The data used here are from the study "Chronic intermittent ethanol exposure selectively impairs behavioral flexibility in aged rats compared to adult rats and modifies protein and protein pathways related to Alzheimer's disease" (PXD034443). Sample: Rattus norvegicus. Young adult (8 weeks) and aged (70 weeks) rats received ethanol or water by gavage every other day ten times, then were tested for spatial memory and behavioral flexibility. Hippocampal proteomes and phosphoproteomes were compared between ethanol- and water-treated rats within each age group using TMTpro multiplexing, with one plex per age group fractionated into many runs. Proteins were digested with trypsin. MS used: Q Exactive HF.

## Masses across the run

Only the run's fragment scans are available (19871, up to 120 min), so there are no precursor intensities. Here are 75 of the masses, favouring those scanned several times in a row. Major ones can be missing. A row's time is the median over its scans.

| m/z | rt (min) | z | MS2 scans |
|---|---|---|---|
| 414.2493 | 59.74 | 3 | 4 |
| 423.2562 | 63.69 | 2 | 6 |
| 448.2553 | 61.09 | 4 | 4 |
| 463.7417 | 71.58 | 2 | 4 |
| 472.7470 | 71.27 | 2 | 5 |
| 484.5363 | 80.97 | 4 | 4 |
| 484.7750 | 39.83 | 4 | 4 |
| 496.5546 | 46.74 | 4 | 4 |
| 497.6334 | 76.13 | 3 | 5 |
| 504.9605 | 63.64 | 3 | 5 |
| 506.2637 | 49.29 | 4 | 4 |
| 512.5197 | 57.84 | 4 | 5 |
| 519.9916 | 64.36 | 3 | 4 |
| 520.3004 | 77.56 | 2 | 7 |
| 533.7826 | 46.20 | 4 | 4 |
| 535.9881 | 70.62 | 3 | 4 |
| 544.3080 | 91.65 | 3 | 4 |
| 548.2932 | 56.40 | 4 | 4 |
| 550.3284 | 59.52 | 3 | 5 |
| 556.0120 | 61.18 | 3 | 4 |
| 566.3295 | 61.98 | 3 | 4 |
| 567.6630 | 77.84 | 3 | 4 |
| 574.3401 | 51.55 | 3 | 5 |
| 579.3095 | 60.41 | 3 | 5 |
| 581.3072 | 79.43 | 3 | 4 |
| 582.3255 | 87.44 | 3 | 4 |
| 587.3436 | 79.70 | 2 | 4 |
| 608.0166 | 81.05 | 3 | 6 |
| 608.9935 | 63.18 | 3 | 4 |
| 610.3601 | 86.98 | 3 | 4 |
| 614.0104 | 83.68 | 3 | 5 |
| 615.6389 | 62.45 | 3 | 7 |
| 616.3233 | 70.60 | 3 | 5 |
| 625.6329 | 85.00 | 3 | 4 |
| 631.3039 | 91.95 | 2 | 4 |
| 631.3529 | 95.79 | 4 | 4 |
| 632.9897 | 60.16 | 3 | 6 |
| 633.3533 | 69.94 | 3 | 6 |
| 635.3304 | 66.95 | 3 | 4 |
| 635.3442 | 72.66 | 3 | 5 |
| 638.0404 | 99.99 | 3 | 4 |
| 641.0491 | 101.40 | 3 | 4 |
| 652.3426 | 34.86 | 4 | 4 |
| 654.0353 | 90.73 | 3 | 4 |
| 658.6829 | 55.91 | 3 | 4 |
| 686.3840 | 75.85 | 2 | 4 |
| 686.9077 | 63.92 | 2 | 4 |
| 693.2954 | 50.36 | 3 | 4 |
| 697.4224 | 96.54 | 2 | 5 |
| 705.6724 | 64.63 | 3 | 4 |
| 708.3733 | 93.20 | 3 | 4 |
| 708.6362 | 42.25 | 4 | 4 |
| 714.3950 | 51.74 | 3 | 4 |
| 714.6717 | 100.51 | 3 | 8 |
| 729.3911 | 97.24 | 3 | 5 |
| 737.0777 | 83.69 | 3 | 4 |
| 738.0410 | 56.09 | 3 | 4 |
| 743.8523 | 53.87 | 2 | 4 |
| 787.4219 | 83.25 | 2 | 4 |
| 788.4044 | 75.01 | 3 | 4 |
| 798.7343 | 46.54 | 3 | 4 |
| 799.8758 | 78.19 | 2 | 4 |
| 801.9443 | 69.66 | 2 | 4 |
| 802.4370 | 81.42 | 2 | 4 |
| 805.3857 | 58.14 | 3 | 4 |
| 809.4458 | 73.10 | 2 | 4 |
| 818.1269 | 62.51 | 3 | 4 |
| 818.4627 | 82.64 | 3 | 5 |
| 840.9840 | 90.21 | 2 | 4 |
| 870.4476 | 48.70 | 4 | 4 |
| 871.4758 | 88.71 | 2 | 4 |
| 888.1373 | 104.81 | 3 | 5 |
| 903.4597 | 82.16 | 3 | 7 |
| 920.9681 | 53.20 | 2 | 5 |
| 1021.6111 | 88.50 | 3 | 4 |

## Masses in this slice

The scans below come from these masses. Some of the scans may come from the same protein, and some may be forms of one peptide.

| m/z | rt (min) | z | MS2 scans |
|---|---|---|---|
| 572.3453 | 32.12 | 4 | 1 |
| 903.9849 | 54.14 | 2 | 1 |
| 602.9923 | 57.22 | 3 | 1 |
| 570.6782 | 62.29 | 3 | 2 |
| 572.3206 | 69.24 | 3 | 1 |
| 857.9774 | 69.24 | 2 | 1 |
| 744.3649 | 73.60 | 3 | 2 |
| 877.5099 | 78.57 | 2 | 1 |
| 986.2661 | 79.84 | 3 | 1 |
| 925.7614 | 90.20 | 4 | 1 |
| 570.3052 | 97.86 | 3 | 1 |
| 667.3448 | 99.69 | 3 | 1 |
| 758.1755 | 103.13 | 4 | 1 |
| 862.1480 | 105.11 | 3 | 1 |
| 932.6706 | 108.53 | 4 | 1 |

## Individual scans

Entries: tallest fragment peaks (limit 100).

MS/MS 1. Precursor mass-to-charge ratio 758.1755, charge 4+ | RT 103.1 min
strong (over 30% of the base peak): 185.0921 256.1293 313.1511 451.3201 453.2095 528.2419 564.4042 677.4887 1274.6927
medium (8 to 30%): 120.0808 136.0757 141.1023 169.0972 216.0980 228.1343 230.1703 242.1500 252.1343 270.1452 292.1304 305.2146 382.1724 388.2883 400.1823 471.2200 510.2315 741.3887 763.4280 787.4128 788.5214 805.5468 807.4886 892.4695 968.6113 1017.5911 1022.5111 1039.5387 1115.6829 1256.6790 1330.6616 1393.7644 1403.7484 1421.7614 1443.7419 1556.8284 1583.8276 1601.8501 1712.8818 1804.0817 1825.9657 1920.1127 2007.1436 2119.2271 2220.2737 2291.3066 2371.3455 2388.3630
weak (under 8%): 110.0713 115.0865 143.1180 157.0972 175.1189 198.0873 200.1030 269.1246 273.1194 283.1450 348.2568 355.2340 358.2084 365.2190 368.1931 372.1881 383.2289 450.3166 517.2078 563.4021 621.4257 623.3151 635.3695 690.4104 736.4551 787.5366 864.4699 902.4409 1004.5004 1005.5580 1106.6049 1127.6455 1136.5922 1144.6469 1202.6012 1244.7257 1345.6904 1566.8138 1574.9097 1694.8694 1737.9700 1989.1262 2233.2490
Candidates:
1. (ac)-AAAGSAGLPATISDK(tmtpro)QEFYQLLK(tmtpro) (secure, 99%)
Protein: Ran-binding protein 6 (Ranbp6, D4A634)
Labelled peaks: 451.3201 y1, 564.4042 y2, 677.4887 y3, 805.5468 y4, 968.6113 y5, 1115.6829 y6, 1244.7257 y7, 1920.1127 y10, 2007.1436 y11, 185.0921 b2, 256.1293 b3, 313.1511 b4, 400.1823 b5, 471.2200 b6, 528.2419 b7, 787.5366 y4-18, 788.5214 y4-17, 1989.1262 y11-18, 2371.3455 y15-18, 382.1724 b5-18, 453.2095 b6-18, 510.2315 b7-18, 623.3151 b8-18, 157.0972 a2, 228.1343 a3, 372.1881 a5, 141.1023 internal PA-28, 169.0972 internal PA, 198.0873 internal AGS-18, 200.1030 internal AAG, 216.0980 internal AGS, 242.1500 internal QL, 252.1343 internal PAT-18, 270.1452 internal PAT, 273.1194 internal GSAG, 292.1304 internal YQ, 355.2340 internal QLL, 383.2289 internal LPAT, 635.3695 internal SDK(tmtpro), 690.4104 internal K(tmtpro)QE, 763.4280 internal SDK(tmtpro)Q, 120.0808 immonium F, 136.0757 immonium Y, 305.2146 intact tag

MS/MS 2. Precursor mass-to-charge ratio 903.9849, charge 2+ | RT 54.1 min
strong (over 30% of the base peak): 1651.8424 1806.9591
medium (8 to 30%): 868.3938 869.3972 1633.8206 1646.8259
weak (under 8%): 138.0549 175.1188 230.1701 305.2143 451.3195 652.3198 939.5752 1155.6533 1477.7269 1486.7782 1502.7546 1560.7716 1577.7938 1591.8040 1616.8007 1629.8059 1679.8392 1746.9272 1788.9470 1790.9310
Candidates:
1. (tmtpro)-SK(tmtpro)DSEGSWFR (favoured, 70%)
2. other (outside chance, 30%)
Protein: Nipsnap homolog 1 (Nipsnap1, A0A8I6ALY8), if the peptide is right
Labelled peaks: 175.1188 y1, 652.3198 y5, 868.3938 y7, 939.5752 b3, 1155.6533 b5, 1806.9591 precursor, 305.2143 intact tag

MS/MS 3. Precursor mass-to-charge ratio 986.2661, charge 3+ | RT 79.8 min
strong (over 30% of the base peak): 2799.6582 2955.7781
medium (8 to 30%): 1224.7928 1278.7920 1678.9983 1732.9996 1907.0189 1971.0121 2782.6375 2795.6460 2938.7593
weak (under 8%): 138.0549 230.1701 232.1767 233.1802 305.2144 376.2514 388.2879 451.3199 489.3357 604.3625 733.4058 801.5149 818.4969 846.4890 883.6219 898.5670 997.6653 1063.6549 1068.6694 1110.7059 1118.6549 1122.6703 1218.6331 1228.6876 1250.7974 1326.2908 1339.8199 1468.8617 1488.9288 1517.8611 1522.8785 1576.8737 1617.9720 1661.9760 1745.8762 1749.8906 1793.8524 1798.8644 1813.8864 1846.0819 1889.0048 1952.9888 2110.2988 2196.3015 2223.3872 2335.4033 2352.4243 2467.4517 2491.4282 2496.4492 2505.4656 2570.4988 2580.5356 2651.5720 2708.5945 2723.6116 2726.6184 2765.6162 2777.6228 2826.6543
Candidates:
1. (tmtpro)-ALDEIK(tmtpro)PLEDLNNK(tmtpro)K(tmtpro) (secure, 99%)
Protein: Sodium channel protein type 2 subunit alpha (Scn2a, P04775)
Labelled peaks: 451.3199 y1, 883.6219 y2, 997.6653 y3, 1224.7928 y5, 1339.8199 y6, 1468.8617 y7, 1678.9983 y9, 376.2514 b1, 489.3357 b2, 604.3625 b3, 733.4058 b4, 846.4890 b5, 1278.7920 b6, 1488.9288 b8, 1617.9720 b9, 1732.9996 b10, 1846.0819 b11, 1661.9760 y9-17, 2335.4033 y12-18, 818.4969 a5, 1250.7974 a6, 305.2144 intact tag

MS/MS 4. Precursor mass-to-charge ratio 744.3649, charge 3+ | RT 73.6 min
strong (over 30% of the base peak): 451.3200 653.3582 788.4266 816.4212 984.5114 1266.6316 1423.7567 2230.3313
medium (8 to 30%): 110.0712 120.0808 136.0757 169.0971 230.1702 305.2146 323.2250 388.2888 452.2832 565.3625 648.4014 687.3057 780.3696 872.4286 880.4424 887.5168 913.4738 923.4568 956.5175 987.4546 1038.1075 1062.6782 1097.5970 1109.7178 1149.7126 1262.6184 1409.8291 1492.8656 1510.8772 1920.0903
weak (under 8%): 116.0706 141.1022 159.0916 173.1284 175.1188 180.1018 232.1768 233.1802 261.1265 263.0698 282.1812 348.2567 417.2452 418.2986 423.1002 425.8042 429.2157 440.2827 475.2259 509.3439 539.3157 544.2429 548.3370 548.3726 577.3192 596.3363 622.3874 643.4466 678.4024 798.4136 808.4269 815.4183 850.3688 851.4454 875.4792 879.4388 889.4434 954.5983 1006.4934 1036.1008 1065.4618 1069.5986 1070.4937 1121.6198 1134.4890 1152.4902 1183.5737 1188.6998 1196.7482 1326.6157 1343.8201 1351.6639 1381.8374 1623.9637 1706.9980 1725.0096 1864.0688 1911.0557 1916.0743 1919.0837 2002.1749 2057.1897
Candidates:
1. (tmtpro)-FSGGYPALM(ox)DC(cam)M(ox)NK(tmtpro) (secure, 99%)
Protein: Nipsnap homolog 1 (Nipsnap1, A0A8I6ALY8)
Labelled peaks: 451.3200 y1, 565.3625 y2, 872.4286 y4, 987.4546 y5, 1134.4890 y6, 452.2832 b1, 539.3157 b2, 596.3363 b3, 653.3582 b4, 816.4212 b5, 913.4738 b6, 984.5114 b7, 1097.5970 b8, 548.3370 y2-17, 648.4014 y3-64, 808.4269 y4-64, 923.4568 y5-64, 1070.4937 y6-64, 1183.5737 y7-64, 1351.6639 y9-64, 798.4136 b5-18, 788.4266 a5, 956.5175 a7, 1069.5986 a8, 282.1812 internal PAL, 423.1002 internal M(ox)DC(cam), 429.2157 internal PALM(ox), 544.2429 internal PALM(ox)D, 120.0808 immonium F, 136.0757 immonium Y, 305.2146 intact tag

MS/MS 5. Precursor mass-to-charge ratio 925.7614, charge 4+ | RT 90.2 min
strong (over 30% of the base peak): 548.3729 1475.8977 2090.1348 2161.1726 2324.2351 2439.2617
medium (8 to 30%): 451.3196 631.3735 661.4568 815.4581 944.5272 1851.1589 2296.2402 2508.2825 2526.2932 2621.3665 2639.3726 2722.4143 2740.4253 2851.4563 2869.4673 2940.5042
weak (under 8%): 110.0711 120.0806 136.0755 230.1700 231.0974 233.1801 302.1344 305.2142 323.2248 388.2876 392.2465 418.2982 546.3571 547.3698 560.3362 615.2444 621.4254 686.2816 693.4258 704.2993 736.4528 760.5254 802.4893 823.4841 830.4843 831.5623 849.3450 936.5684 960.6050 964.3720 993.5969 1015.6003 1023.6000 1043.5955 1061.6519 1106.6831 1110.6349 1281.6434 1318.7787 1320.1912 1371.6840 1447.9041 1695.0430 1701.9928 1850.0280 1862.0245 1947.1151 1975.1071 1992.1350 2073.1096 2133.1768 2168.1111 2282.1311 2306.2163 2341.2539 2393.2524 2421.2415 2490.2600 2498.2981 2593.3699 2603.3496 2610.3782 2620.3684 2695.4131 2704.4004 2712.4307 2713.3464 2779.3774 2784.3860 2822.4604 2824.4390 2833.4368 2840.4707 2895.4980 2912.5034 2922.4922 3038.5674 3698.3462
Candidates:
1. (tmtpro)-IQFHNVK(tmtpro)PEC(cam)LDAYN(deam)SLTEAVLPK(tmtpro) (probable, 95%)
Protein: Nipsnap homolog 1 (Nipsnap1, A0A8I6ALY8)
Labelled peaks: 451.3196 y1, 548.3729 y2, 661.4568 y3, 760.5254 y4, 831.5623 y5, 960.6050 y6, 1061.6519 y7, 418.2982 b1, 546.3571 b2, 693.4258 b3, 830.4843 b4, 944.5272 b5, 1043.5955 b6, 1475.8977 b7, 1701.9928 b9, 1862.0245 b10, 1975.1071 b11, 2090.1348 b12, 2161.1726 b13, 2324.2351 b14, 2439.2617 b15, 2526.2932 b16, 2639.3726 b17, 1320.1912 b17(2+), 2740.4253 b18, 2869.4673 b19, 2940.5042 b20, 2073.1096 b12-17, 2306.2163 b14-18, 2421.2415 b15-18, 2508.2825 b16-18, 2621.3665 b17-18, 2722.4143 b18-18, 2851.4563 b19-18, 2922.4922 b20-18, 802.4893 a4, 1015.6003 a6, 1447.9041 a7, 1947.1151 a11, 2133.1768 a13, 2296.2402 a14, 2498.2981 a16, 2712.4307 a18, 2912.5034 a20, 231.0974 internal TE, 302.1344 internal TEA, 615.2444 internal PEC(cam)LD, 686.2816 internal PEC(cam)LDA, 110.0711 immonium H, 120.0806 immonium F, 136.0755 immonium Y, 305.2142 intact tag

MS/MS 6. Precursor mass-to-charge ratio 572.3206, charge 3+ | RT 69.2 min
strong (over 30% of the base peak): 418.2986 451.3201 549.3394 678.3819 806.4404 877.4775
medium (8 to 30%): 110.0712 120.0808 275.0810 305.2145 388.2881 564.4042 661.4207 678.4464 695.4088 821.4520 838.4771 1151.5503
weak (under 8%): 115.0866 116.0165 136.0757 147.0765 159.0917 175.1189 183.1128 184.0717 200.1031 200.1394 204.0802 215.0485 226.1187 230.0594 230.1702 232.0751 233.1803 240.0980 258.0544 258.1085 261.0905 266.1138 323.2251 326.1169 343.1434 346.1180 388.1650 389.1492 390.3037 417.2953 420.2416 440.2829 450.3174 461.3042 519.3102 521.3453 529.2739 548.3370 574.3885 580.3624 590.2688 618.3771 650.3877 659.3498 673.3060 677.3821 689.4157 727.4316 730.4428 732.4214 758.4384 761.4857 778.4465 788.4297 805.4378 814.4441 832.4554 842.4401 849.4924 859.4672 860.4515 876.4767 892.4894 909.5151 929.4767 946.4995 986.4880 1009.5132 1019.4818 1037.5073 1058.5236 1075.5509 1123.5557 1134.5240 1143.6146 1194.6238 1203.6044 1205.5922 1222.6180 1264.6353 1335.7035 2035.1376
Candidates:
1. (tmtpro)-LMEQAC(cam)NIK(tmtpro) (secure, 99%)
Protein: RAB GTPase activating protein 1-like (Rabgap1l, A0A8I6AXS5)
Labelled peaks: 451.3201 y1, 564.4042 y2, 678.4464 y3, 838.4771 y4, 909.5151 y5, 418.2986 b1, 549.3394 b2, 678.3819 b3, 806.4404 b4, 877.4775 b5, 1037.5073 b6, 1151.5503 b7, 1264.6353 b8, 661.4207 y3-17, 821.4520 y4-17, 892.4894 y5-17, 788.4297 b4-18, 859.4672 b5-18, 860.4515 b5-17, 1134.5240 b7-17, 390.3037 a1, 521.3453 a2, 650.3877 a3, 778.4465 a4, 1009.5132 a6, 1123.5557 a7, 200.1031 internal QA, 204.0802 internal AC(cam)-28, 232.0751 internal AC(cam), 240.0980 internal EQ-18, 258.1085 internal EQ, 261.0905 internal ME, 275.0810 internal C(cam)N, 346.1180 internal AC(cam)N, 388.1650 internal C(cam)NI, 389.1492 internal MEQ, 305.2145 intact tag

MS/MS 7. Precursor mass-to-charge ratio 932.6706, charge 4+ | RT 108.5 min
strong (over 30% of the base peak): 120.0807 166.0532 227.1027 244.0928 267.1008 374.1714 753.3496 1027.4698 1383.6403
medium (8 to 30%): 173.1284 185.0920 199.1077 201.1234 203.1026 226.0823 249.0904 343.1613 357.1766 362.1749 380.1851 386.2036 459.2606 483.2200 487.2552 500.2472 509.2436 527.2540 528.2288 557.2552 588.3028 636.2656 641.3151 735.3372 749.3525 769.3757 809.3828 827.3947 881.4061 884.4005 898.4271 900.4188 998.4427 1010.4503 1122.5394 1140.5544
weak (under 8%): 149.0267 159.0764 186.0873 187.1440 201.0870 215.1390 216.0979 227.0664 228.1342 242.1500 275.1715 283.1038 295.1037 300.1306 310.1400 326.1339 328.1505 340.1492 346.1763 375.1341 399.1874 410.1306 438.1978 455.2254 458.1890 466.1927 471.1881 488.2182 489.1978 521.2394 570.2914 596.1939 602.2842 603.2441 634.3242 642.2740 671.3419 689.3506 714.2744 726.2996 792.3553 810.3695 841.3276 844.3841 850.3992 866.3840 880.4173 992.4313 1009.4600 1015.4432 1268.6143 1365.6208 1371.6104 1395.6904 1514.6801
Candidates: no peptide assigned

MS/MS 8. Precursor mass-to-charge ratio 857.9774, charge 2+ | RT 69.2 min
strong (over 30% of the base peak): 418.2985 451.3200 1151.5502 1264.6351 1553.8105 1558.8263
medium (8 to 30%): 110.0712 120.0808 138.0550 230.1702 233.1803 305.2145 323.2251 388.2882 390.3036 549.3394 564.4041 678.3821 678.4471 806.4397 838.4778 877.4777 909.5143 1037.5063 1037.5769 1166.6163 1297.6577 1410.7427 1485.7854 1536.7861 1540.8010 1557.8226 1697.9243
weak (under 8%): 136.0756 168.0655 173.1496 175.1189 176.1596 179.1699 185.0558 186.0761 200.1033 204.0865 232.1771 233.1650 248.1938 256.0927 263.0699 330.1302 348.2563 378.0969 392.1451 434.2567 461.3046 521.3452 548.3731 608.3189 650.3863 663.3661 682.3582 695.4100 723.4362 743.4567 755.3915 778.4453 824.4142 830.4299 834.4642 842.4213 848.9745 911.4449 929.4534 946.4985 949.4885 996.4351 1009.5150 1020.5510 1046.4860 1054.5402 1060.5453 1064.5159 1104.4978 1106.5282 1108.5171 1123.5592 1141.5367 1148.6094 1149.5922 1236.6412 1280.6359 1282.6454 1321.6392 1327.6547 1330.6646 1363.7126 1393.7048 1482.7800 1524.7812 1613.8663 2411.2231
The same neutral mass as scan 6, at another charge and at about the same time. Shared peaks include that scan's b6, b7, b8, y1, y2, y3, y4 and y5.
Candidates:
1. (tmtpro)-LMEQAC(cam)NIK(tmtpro) (secure, 99%)
Protein: RAB GTPase activating protein 1-like (Rabgap1l, A0A8I6AXS5)
Labelled peaks: 451.3200 y1, 564.4041 y2, 678.4471 y3, 838.4778 y4, 909.5143 y5, 1037.5769 y6, 1166.6163 y7, 1297.6577 y8, 418.2985 b1, 549.3394 b2, 678.3821 b3, 806.4397 b4, 877.4777 b5, 1037.5063 b6, 1151.5502 b7, 1264.6351 b8, 1020.5510 y6-17, 1148.6094 y7-18, 1149.5922 y7-17, 1280.6359 y8-17, 390.3036 a1, 521.3452 a2, 650.3863 a3, 778.4453 a4, 1009.5150 a6, 1123.5592 a7, 1236.6412 a8, 848.9745 precursor-18(2+), 200.1033 internal QA, 305.2145 intact tag

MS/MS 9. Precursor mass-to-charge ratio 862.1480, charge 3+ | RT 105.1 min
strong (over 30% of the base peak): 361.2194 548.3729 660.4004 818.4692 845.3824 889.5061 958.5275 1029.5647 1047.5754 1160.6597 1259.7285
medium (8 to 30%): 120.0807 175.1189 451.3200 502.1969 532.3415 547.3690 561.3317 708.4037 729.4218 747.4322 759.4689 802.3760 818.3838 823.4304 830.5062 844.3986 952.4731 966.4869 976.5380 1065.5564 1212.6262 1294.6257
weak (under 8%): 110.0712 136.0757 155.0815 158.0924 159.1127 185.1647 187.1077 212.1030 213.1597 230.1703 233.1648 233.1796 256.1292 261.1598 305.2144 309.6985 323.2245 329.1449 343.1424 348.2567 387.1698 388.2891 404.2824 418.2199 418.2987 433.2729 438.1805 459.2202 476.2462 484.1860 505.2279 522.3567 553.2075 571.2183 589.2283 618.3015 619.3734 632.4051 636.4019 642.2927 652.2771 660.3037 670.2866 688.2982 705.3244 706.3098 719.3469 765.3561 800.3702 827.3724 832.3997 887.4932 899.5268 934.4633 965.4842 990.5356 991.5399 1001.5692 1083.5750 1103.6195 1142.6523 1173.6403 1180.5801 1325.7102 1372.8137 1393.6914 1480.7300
Candidates:
1. (tmtpro)-VQSQAASALVIFIEDC(cam)PK(tmtpro) (secure, 99%)
Protein: Ran-binding protein 6 (Ranbp6, D4A634)
Labelled peaks: 451.3200 y1, 548.3729 y2, 708.4037 y3, 823.4304 y4, 952.4731 y5, 1065.5564 y6, 1212.6262 y7, 1325.7102 y8, 404.2824 b1, 532.3415 b2, 619.3734 b3, 747.4322 b4, 818.4692 b5, 889.5061 b6, 976.5380 b7, 1047.5754 b8, 1160.6597 b9, 1259.7285 b10, 1372.8137 b11, 934.4633 y5-18, 729.4218 b4-18, 958.5275 b7-18, 1029.5647 b8-18, 1142.6523 b9-18, 185.1647 internal LV-28, 213.1597 internal LV, 233.1648 internal IF-28, 261.1598 internal IF, 505.2279 internal FIED, 120.0807 immonium F, 305.2144 intact tag
Probable second peptide in the scan: (tmtpro)-GAQVVAC(cam)LSVNDVFVTAEWGR [z=3] - 175.1189 y1, 418.2199 y3, 433.2729 b2, 561.3317 b3, 618.3015 y5, 660.4004 b4, 719.3469 y6, 759.4689 b5, 830.5062 b6, 965.4842 y8, 990.5356 b7, 1103.6195 b8

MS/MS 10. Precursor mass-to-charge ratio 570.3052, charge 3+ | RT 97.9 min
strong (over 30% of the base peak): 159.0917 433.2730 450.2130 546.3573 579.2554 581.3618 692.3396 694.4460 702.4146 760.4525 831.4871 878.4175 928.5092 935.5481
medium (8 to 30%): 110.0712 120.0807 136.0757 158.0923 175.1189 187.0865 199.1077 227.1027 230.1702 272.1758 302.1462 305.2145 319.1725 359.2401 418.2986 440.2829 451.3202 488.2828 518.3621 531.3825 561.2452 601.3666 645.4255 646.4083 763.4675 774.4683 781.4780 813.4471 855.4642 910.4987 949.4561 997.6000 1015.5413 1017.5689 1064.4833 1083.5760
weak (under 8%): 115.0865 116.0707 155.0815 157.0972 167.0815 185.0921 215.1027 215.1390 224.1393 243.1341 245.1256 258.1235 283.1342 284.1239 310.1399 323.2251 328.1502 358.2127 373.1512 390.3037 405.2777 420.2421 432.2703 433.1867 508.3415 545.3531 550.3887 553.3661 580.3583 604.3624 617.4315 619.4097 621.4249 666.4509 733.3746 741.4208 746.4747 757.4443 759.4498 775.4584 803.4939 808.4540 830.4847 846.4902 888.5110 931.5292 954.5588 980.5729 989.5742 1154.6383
Candidates:
1. (tmtpro)-QLVDAWIEMGSR (secure, 99%)
Protein: Vacuolar protein sorting-associated protein 18 homolog (Vps18, F7F0E9)
Labelled peaks: 175.1189 y1, 319.1725 y3, 450.2130 y4, 579.2554 y5, 692.3396 y6, 878.4175 y7, 949.4561 y8, 1064.4833 y9, 433.2730 b1, 546.3573 b2, 645.4255 b3, 760.4525 b4, 831.4871 b5, 1017.5689 b6, 158.0923 y1-17, 245.1256 y2-17, 302.1462 y3-17, 433.1867 y4-17, 561.2452 y5-18, 405.2777 a1, 518.3621 a2, 617.4315 a3, 803.4939 a5, 989.5742 a6, 215.1027 internal VD, 215.1390 internal IE-28, 243.1341 internal IE, 258.1235 internal AW, 373.1512 internal DAW, 159.0917 immonium W, 305.2145 intact tag

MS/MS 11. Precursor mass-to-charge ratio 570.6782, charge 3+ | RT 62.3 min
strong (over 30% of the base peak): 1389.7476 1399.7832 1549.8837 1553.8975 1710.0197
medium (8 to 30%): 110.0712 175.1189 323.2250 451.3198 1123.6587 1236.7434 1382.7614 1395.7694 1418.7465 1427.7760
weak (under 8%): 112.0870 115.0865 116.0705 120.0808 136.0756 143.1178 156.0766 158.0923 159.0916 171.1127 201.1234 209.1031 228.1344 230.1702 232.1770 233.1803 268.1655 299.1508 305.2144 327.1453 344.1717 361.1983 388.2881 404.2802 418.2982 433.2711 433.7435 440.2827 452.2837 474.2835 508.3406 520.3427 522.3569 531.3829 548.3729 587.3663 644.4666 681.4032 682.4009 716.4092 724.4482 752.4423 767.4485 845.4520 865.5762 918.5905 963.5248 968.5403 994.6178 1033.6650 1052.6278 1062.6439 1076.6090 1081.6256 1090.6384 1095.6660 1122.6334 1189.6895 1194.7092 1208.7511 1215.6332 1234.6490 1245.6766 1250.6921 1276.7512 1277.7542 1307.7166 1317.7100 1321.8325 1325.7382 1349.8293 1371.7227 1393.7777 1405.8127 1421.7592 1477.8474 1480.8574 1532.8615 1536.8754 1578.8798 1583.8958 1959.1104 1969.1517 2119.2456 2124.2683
Candidates:
1. (tmtpro)-QK(tmtpro)EELLWR (probable, 90%)
Protein: Microtubule crosslinking factor 1 (Mtcl1, A0A8I6AVZ7)
Labelled peaks: 175.1189 y1, 361.1983 y2, 474.2835 y3, 587.3663 y4, 716.4092 y5, 845.4520 y6, 1277.7542 y7, 433.2711 b1, 865.5762 b2, 994.6178 b3, 1123.6587 b4, 1236.7434 b5, 1349.8293 b6, 158.0923 y1-17, 344.1717 y2-17, 1095.6660 a4, 1208.7511 a5, 1321.8325 a6, 1710.0197 precursor, 112.0870 immonium R-17, 159.0916 immonium W, 305.2144 intact tag

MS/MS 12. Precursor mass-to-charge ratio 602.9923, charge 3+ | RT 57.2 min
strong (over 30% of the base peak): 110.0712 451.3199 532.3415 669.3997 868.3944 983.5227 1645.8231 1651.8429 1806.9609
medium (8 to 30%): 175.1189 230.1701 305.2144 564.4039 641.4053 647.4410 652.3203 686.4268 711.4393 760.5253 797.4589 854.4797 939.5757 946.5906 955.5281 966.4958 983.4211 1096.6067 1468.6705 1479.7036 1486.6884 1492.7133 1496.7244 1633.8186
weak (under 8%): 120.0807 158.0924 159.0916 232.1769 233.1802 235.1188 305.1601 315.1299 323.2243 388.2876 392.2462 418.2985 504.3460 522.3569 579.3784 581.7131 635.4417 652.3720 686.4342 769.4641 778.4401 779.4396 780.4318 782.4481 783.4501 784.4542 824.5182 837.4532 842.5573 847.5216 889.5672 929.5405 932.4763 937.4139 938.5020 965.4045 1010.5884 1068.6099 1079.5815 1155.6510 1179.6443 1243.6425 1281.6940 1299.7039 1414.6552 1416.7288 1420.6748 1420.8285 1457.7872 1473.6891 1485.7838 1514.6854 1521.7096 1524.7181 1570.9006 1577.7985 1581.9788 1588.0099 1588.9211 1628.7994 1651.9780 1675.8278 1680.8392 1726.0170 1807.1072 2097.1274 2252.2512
Candidates:
1. (tmtpro)-SK(tmtpro)DSEGSWFR (secure, 99%)
Protein: Nipsnap homolog 1 (Nipsnap1, A0A8I6ALY8)
Labelled peaks: 175.1189 y1, 652.3203 y5, 868.3944 y7, 983.4211 y8, 392.2462 b1, 939.5757 b3, 1155.6510 b5, 1299.7039 b7, 1485.7838 b8, 158.0924 y1-17, 305.1601 y2-17, 965.4045 y8-18, 1281.6940 b7-18, 1457.7872 a8, 1806.9609 precursor, 120.0807 immonium F, 159.0916 immonium W, 305.2144 intact tag

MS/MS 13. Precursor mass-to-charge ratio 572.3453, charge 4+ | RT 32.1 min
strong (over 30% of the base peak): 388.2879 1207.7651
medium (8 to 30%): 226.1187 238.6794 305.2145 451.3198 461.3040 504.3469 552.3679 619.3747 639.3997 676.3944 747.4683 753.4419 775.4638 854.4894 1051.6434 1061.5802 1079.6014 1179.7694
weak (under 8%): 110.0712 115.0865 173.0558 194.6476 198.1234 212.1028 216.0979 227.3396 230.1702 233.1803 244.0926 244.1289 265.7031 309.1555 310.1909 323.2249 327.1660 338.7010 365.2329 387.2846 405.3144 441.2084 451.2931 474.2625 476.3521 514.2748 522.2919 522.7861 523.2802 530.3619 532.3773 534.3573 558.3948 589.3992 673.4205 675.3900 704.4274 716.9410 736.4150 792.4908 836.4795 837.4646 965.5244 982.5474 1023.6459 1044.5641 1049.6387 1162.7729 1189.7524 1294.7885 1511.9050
Candidates:
1. K(tmtpro)ADGVK(tmtpro)PQTNSTK(tmtpro) (favoured, 65%)
2. (tmtpro)-KADGVK(tmtpro)PQTNSTK(tmtpro) (outside chance, 35%)
Localization is not certain.
Protein: Calcium/calmodulin-dependent protein kinase type II subunit beta (Camk2b, P08413)
Labelled peaks, taking the likeliest candidate: 451.3198 y1, 552.3679 y2, 639.3997 y3, 753.4419 y4, 854.4894 y5, 982.5474 y6, 1079.6014 y7, 1511.9050 y8, 504.3469 b2, 619.3747 b3, 310.1909 b3(2+), 676.3944 b4, 338.7010 b4(2+), 775.4638 b5, 1207.7651 b6, 716.9410 b8(2+), 534.3573 y2-18, 736.4150 y4-17, 836.4795 y5-18, 837.4646 y5-17, 965.5244 y6-17, 1189.7524 b6-18, 405.3144 a1, 476.3521 a2, 747.4683 a5, 1179.7694 a6, 173.0558 internal DG, 198.1234 internal PQ-28, 216.0979 internal TN, 226.1187 internal PQ, 244.0926 internal ADG, 309.1555 internal PQT-18, 327.1660 internal PQT, 441.2084 internal PQTN, 530.3619 internal K(tmtpro)P, 532.3773 internal VK(tmtpro), 589.3992 internal GVK(tmtpro), 704.4274 internal DGVK(tmtpro), 305.2145 intact tag

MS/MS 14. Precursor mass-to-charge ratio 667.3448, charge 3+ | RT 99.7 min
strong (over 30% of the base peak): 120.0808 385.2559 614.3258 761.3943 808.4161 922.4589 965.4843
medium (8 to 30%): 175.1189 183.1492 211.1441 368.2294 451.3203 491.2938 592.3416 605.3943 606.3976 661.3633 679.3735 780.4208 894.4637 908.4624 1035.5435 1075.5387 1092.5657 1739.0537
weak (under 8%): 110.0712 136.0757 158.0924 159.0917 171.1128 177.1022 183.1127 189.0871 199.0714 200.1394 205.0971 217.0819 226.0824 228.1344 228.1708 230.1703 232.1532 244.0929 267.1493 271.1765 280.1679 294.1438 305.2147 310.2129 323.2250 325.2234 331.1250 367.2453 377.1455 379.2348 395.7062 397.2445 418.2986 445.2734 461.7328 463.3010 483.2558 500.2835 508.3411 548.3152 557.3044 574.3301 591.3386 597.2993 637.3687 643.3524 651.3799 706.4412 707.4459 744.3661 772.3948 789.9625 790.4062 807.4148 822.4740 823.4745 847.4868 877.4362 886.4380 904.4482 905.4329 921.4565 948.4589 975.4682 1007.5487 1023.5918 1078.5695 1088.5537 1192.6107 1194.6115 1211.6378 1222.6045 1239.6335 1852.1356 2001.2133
Candidates:
1. (tmtpro)-WTSENIGFFGGDPLR (secure, 99%)
Protein: Neuroligin-1 (Nlgn1, Q62765)
Labelled peaks: 175.1189 y1, 385.2559 y3, 500.2835 y4, 557.3044 y5, 614.3258 y6, 761.3943 y7, 908.4624 y8, 965.4843 y9, 1078.5695 y10, 1192.6107 y11, 491.2938 b1, 592.3416 b2, 679.3735 b3, 808.4161 b4, 922.4589 b5, 1035.5435 b6, 1092.5657 b7, 1239.6335 b8, 158.0924 y1-17, 271.1765 y2-17, 367.2453 y3-18, 368.2294 y3-17, 483.2558 y4-17, 597.2993 y6-17, 744.3661 y7-17, 948.4589 y9-17, 574.3301 b2-18, 661.3633 b3-18, 790.4062 b4-18, 904.4482 b5-18, 905.4329 b5-17, 1075.5387 b7-17, 1222.6045 b8-17, 463.3010 a1, 651.3799 a3, 780.4208 a4, 894.4637 a5, 1007.5487 a6, 1211.6378 a8, 171.1128 internal IG, 177.1022 internal GF-28, 183.1492 internal PL-28, 189.0871 internal TS, 199.0714 internal SE-18, 200.1394 internal NI-28, 205.0971 internal GF, 211.1441 internal PL, 217.0819 internal SE, 226.0824 internal EN-18, 228.1344 internal NI, 244.0929 internal EN, 331.1250 internal SEN, 377.1455 internal FGGD, 120.0808 immonium F, 159.0917 immonium W, 305.2147 intact tag

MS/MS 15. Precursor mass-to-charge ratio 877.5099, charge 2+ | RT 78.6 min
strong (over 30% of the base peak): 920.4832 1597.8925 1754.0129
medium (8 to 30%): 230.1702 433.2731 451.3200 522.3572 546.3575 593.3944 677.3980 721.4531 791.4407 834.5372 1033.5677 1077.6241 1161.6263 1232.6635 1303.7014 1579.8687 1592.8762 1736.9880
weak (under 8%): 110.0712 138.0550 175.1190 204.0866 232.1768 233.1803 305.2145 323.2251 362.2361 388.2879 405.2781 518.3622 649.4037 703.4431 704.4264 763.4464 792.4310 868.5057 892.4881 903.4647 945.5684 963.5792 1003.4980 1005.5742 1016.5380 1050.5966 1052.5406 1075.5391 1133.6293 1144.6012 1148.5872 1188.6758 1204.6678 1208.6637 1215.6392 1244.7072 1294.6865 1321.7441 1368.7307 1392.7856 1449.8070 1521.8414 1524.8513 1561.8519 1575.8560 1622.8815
Candidates:
1. (tmtpro)-GALMNEIQAAK(tmtpro) (secure, 99%)
Protein: RAB GTPase activating protein 1-like (Rabgap1l, A0A8I6AXS5)
Labelled peaks: 451.3200 y1, 522.3572 y2, 593.3944 y3, 721.4531 y4, 834.5372 y5, 963.5792 y6, 1077.6241 y7, 1208.6637 y8, 1321.7441 y9, 1392.7856 y10, 362.2361 b1, 433.2731 b2, 546.3575 b3, 677.3980 b4, 791.4407 b5, 920.4832 b6, 1033.5677 b7, 1161.6263 b8, 1232.6635 b9, 1303.7014 b10, 703.4431 y4-18, 704.4264 y4-17, 945.5684 y6-18, 903.4647 b6-17, 1016.5380 b7-17, 1144.6012 b8-17, 1215.6392 b9-17, 405.2781 a2, 518.3622 a3, 649.4037 a4, 763.4464 a5, 892.4881 a6, 1005.5742 a7, 1133.6293 a8, 1204.6678 a9, 868.5057 precursor-18(2+), 1754.0129 precursor, 305.2145 intact tag

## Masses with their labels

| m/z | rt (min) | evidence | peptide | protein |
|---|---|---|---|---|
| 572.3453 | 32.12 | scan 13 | K(tmtpro)ADGVK(tmtpro)PQTNSTK(tmtpro) (site uncertain) | Camk2b |
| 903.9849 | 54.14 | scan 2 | (tmtpro)-SK(tmtpro)DSEGSWFR (uncertain) | Nipsnap1, if the peptide is right |
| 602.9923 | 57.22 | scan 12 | (tmtpro)-SK(tmtpro)DSEGSWFR | Nipsnap1 |
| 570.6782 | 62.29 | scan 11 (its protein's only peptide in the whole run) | (tmtpro)-QK(tmtpro)EELLWR | Mtcl1 (rests on one peptide) |
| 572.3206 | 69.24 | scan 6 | (tmtpro)-LMEQAC(cam)NIK(tmtpro) | Rabgap1l |
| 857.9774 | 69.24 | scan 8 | (tmtpro)-LMEQAC(cam)NIK(tmtpro) | Rabgap1l |
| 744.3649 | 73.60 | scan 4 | (tmtpro)-FSGGYPALM(ox)DC(cam)M(ox)NK(tmtpro) | Nipsnap1 |
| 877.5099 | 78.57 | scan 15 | (tmtpro)-GALMNEIQAAK(tmtpro) | Rabgap1l |
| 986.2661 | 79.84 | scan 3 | (tmtpro)-ALDEIK(tmtpro)PLEDLNNK(tmtpro)K(tmtpro) | Scn2a |
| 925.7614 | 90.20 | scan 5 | (tmtpro)-IQFHNVK(tmtpro)PEC(cam)LDAYN(deam)SLTEAVLPK(tmtpro) | Nipsnap1 |
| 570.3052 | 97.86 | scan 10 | (tmtpro)-QLVDAWIEMGSR | Vps18 |
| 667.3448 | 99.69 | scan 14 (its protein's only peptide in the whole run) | (tmtpro)-WTSENIGFFGGDPLR | Nlgn1 (rests on one peptide) |
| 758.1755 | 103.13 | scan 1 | (ac)-AAAGSAGLPATISDK(tmtpro)QEFYQLLK(tmtpro) | Ranbp6 |
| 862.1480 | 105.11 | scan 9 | (tmtpro)-VQSQAASALVIFIEDC(cam)PK(tmtpro) | Ranbp6 |
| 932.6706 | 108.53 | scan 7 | unknown | - |

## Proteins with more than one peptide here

- Scans 1 and 9: 2 peptides of Ran-binding protein 6 (Ranbp6, D4A634). These scans cover residues 2-24 and 466-483 of its 1105 residues.
- Scans 4, 5 and 12: 3 peptides of Nipsnap homolog 1 (Nipsnap1, A0A8I6ALY8). These scans cover residues 66-75, 104-127 and 158-171 of its 314 residues. Scan 2 may belong here too.
- Scans 6, 8 and 15: 2 peptides of RAB GTPase activating protein 1-like (Rabgap1l, A0A8I6AXS5). These scans cover residues 772-780 and 1008-1018 of its 1051 residues.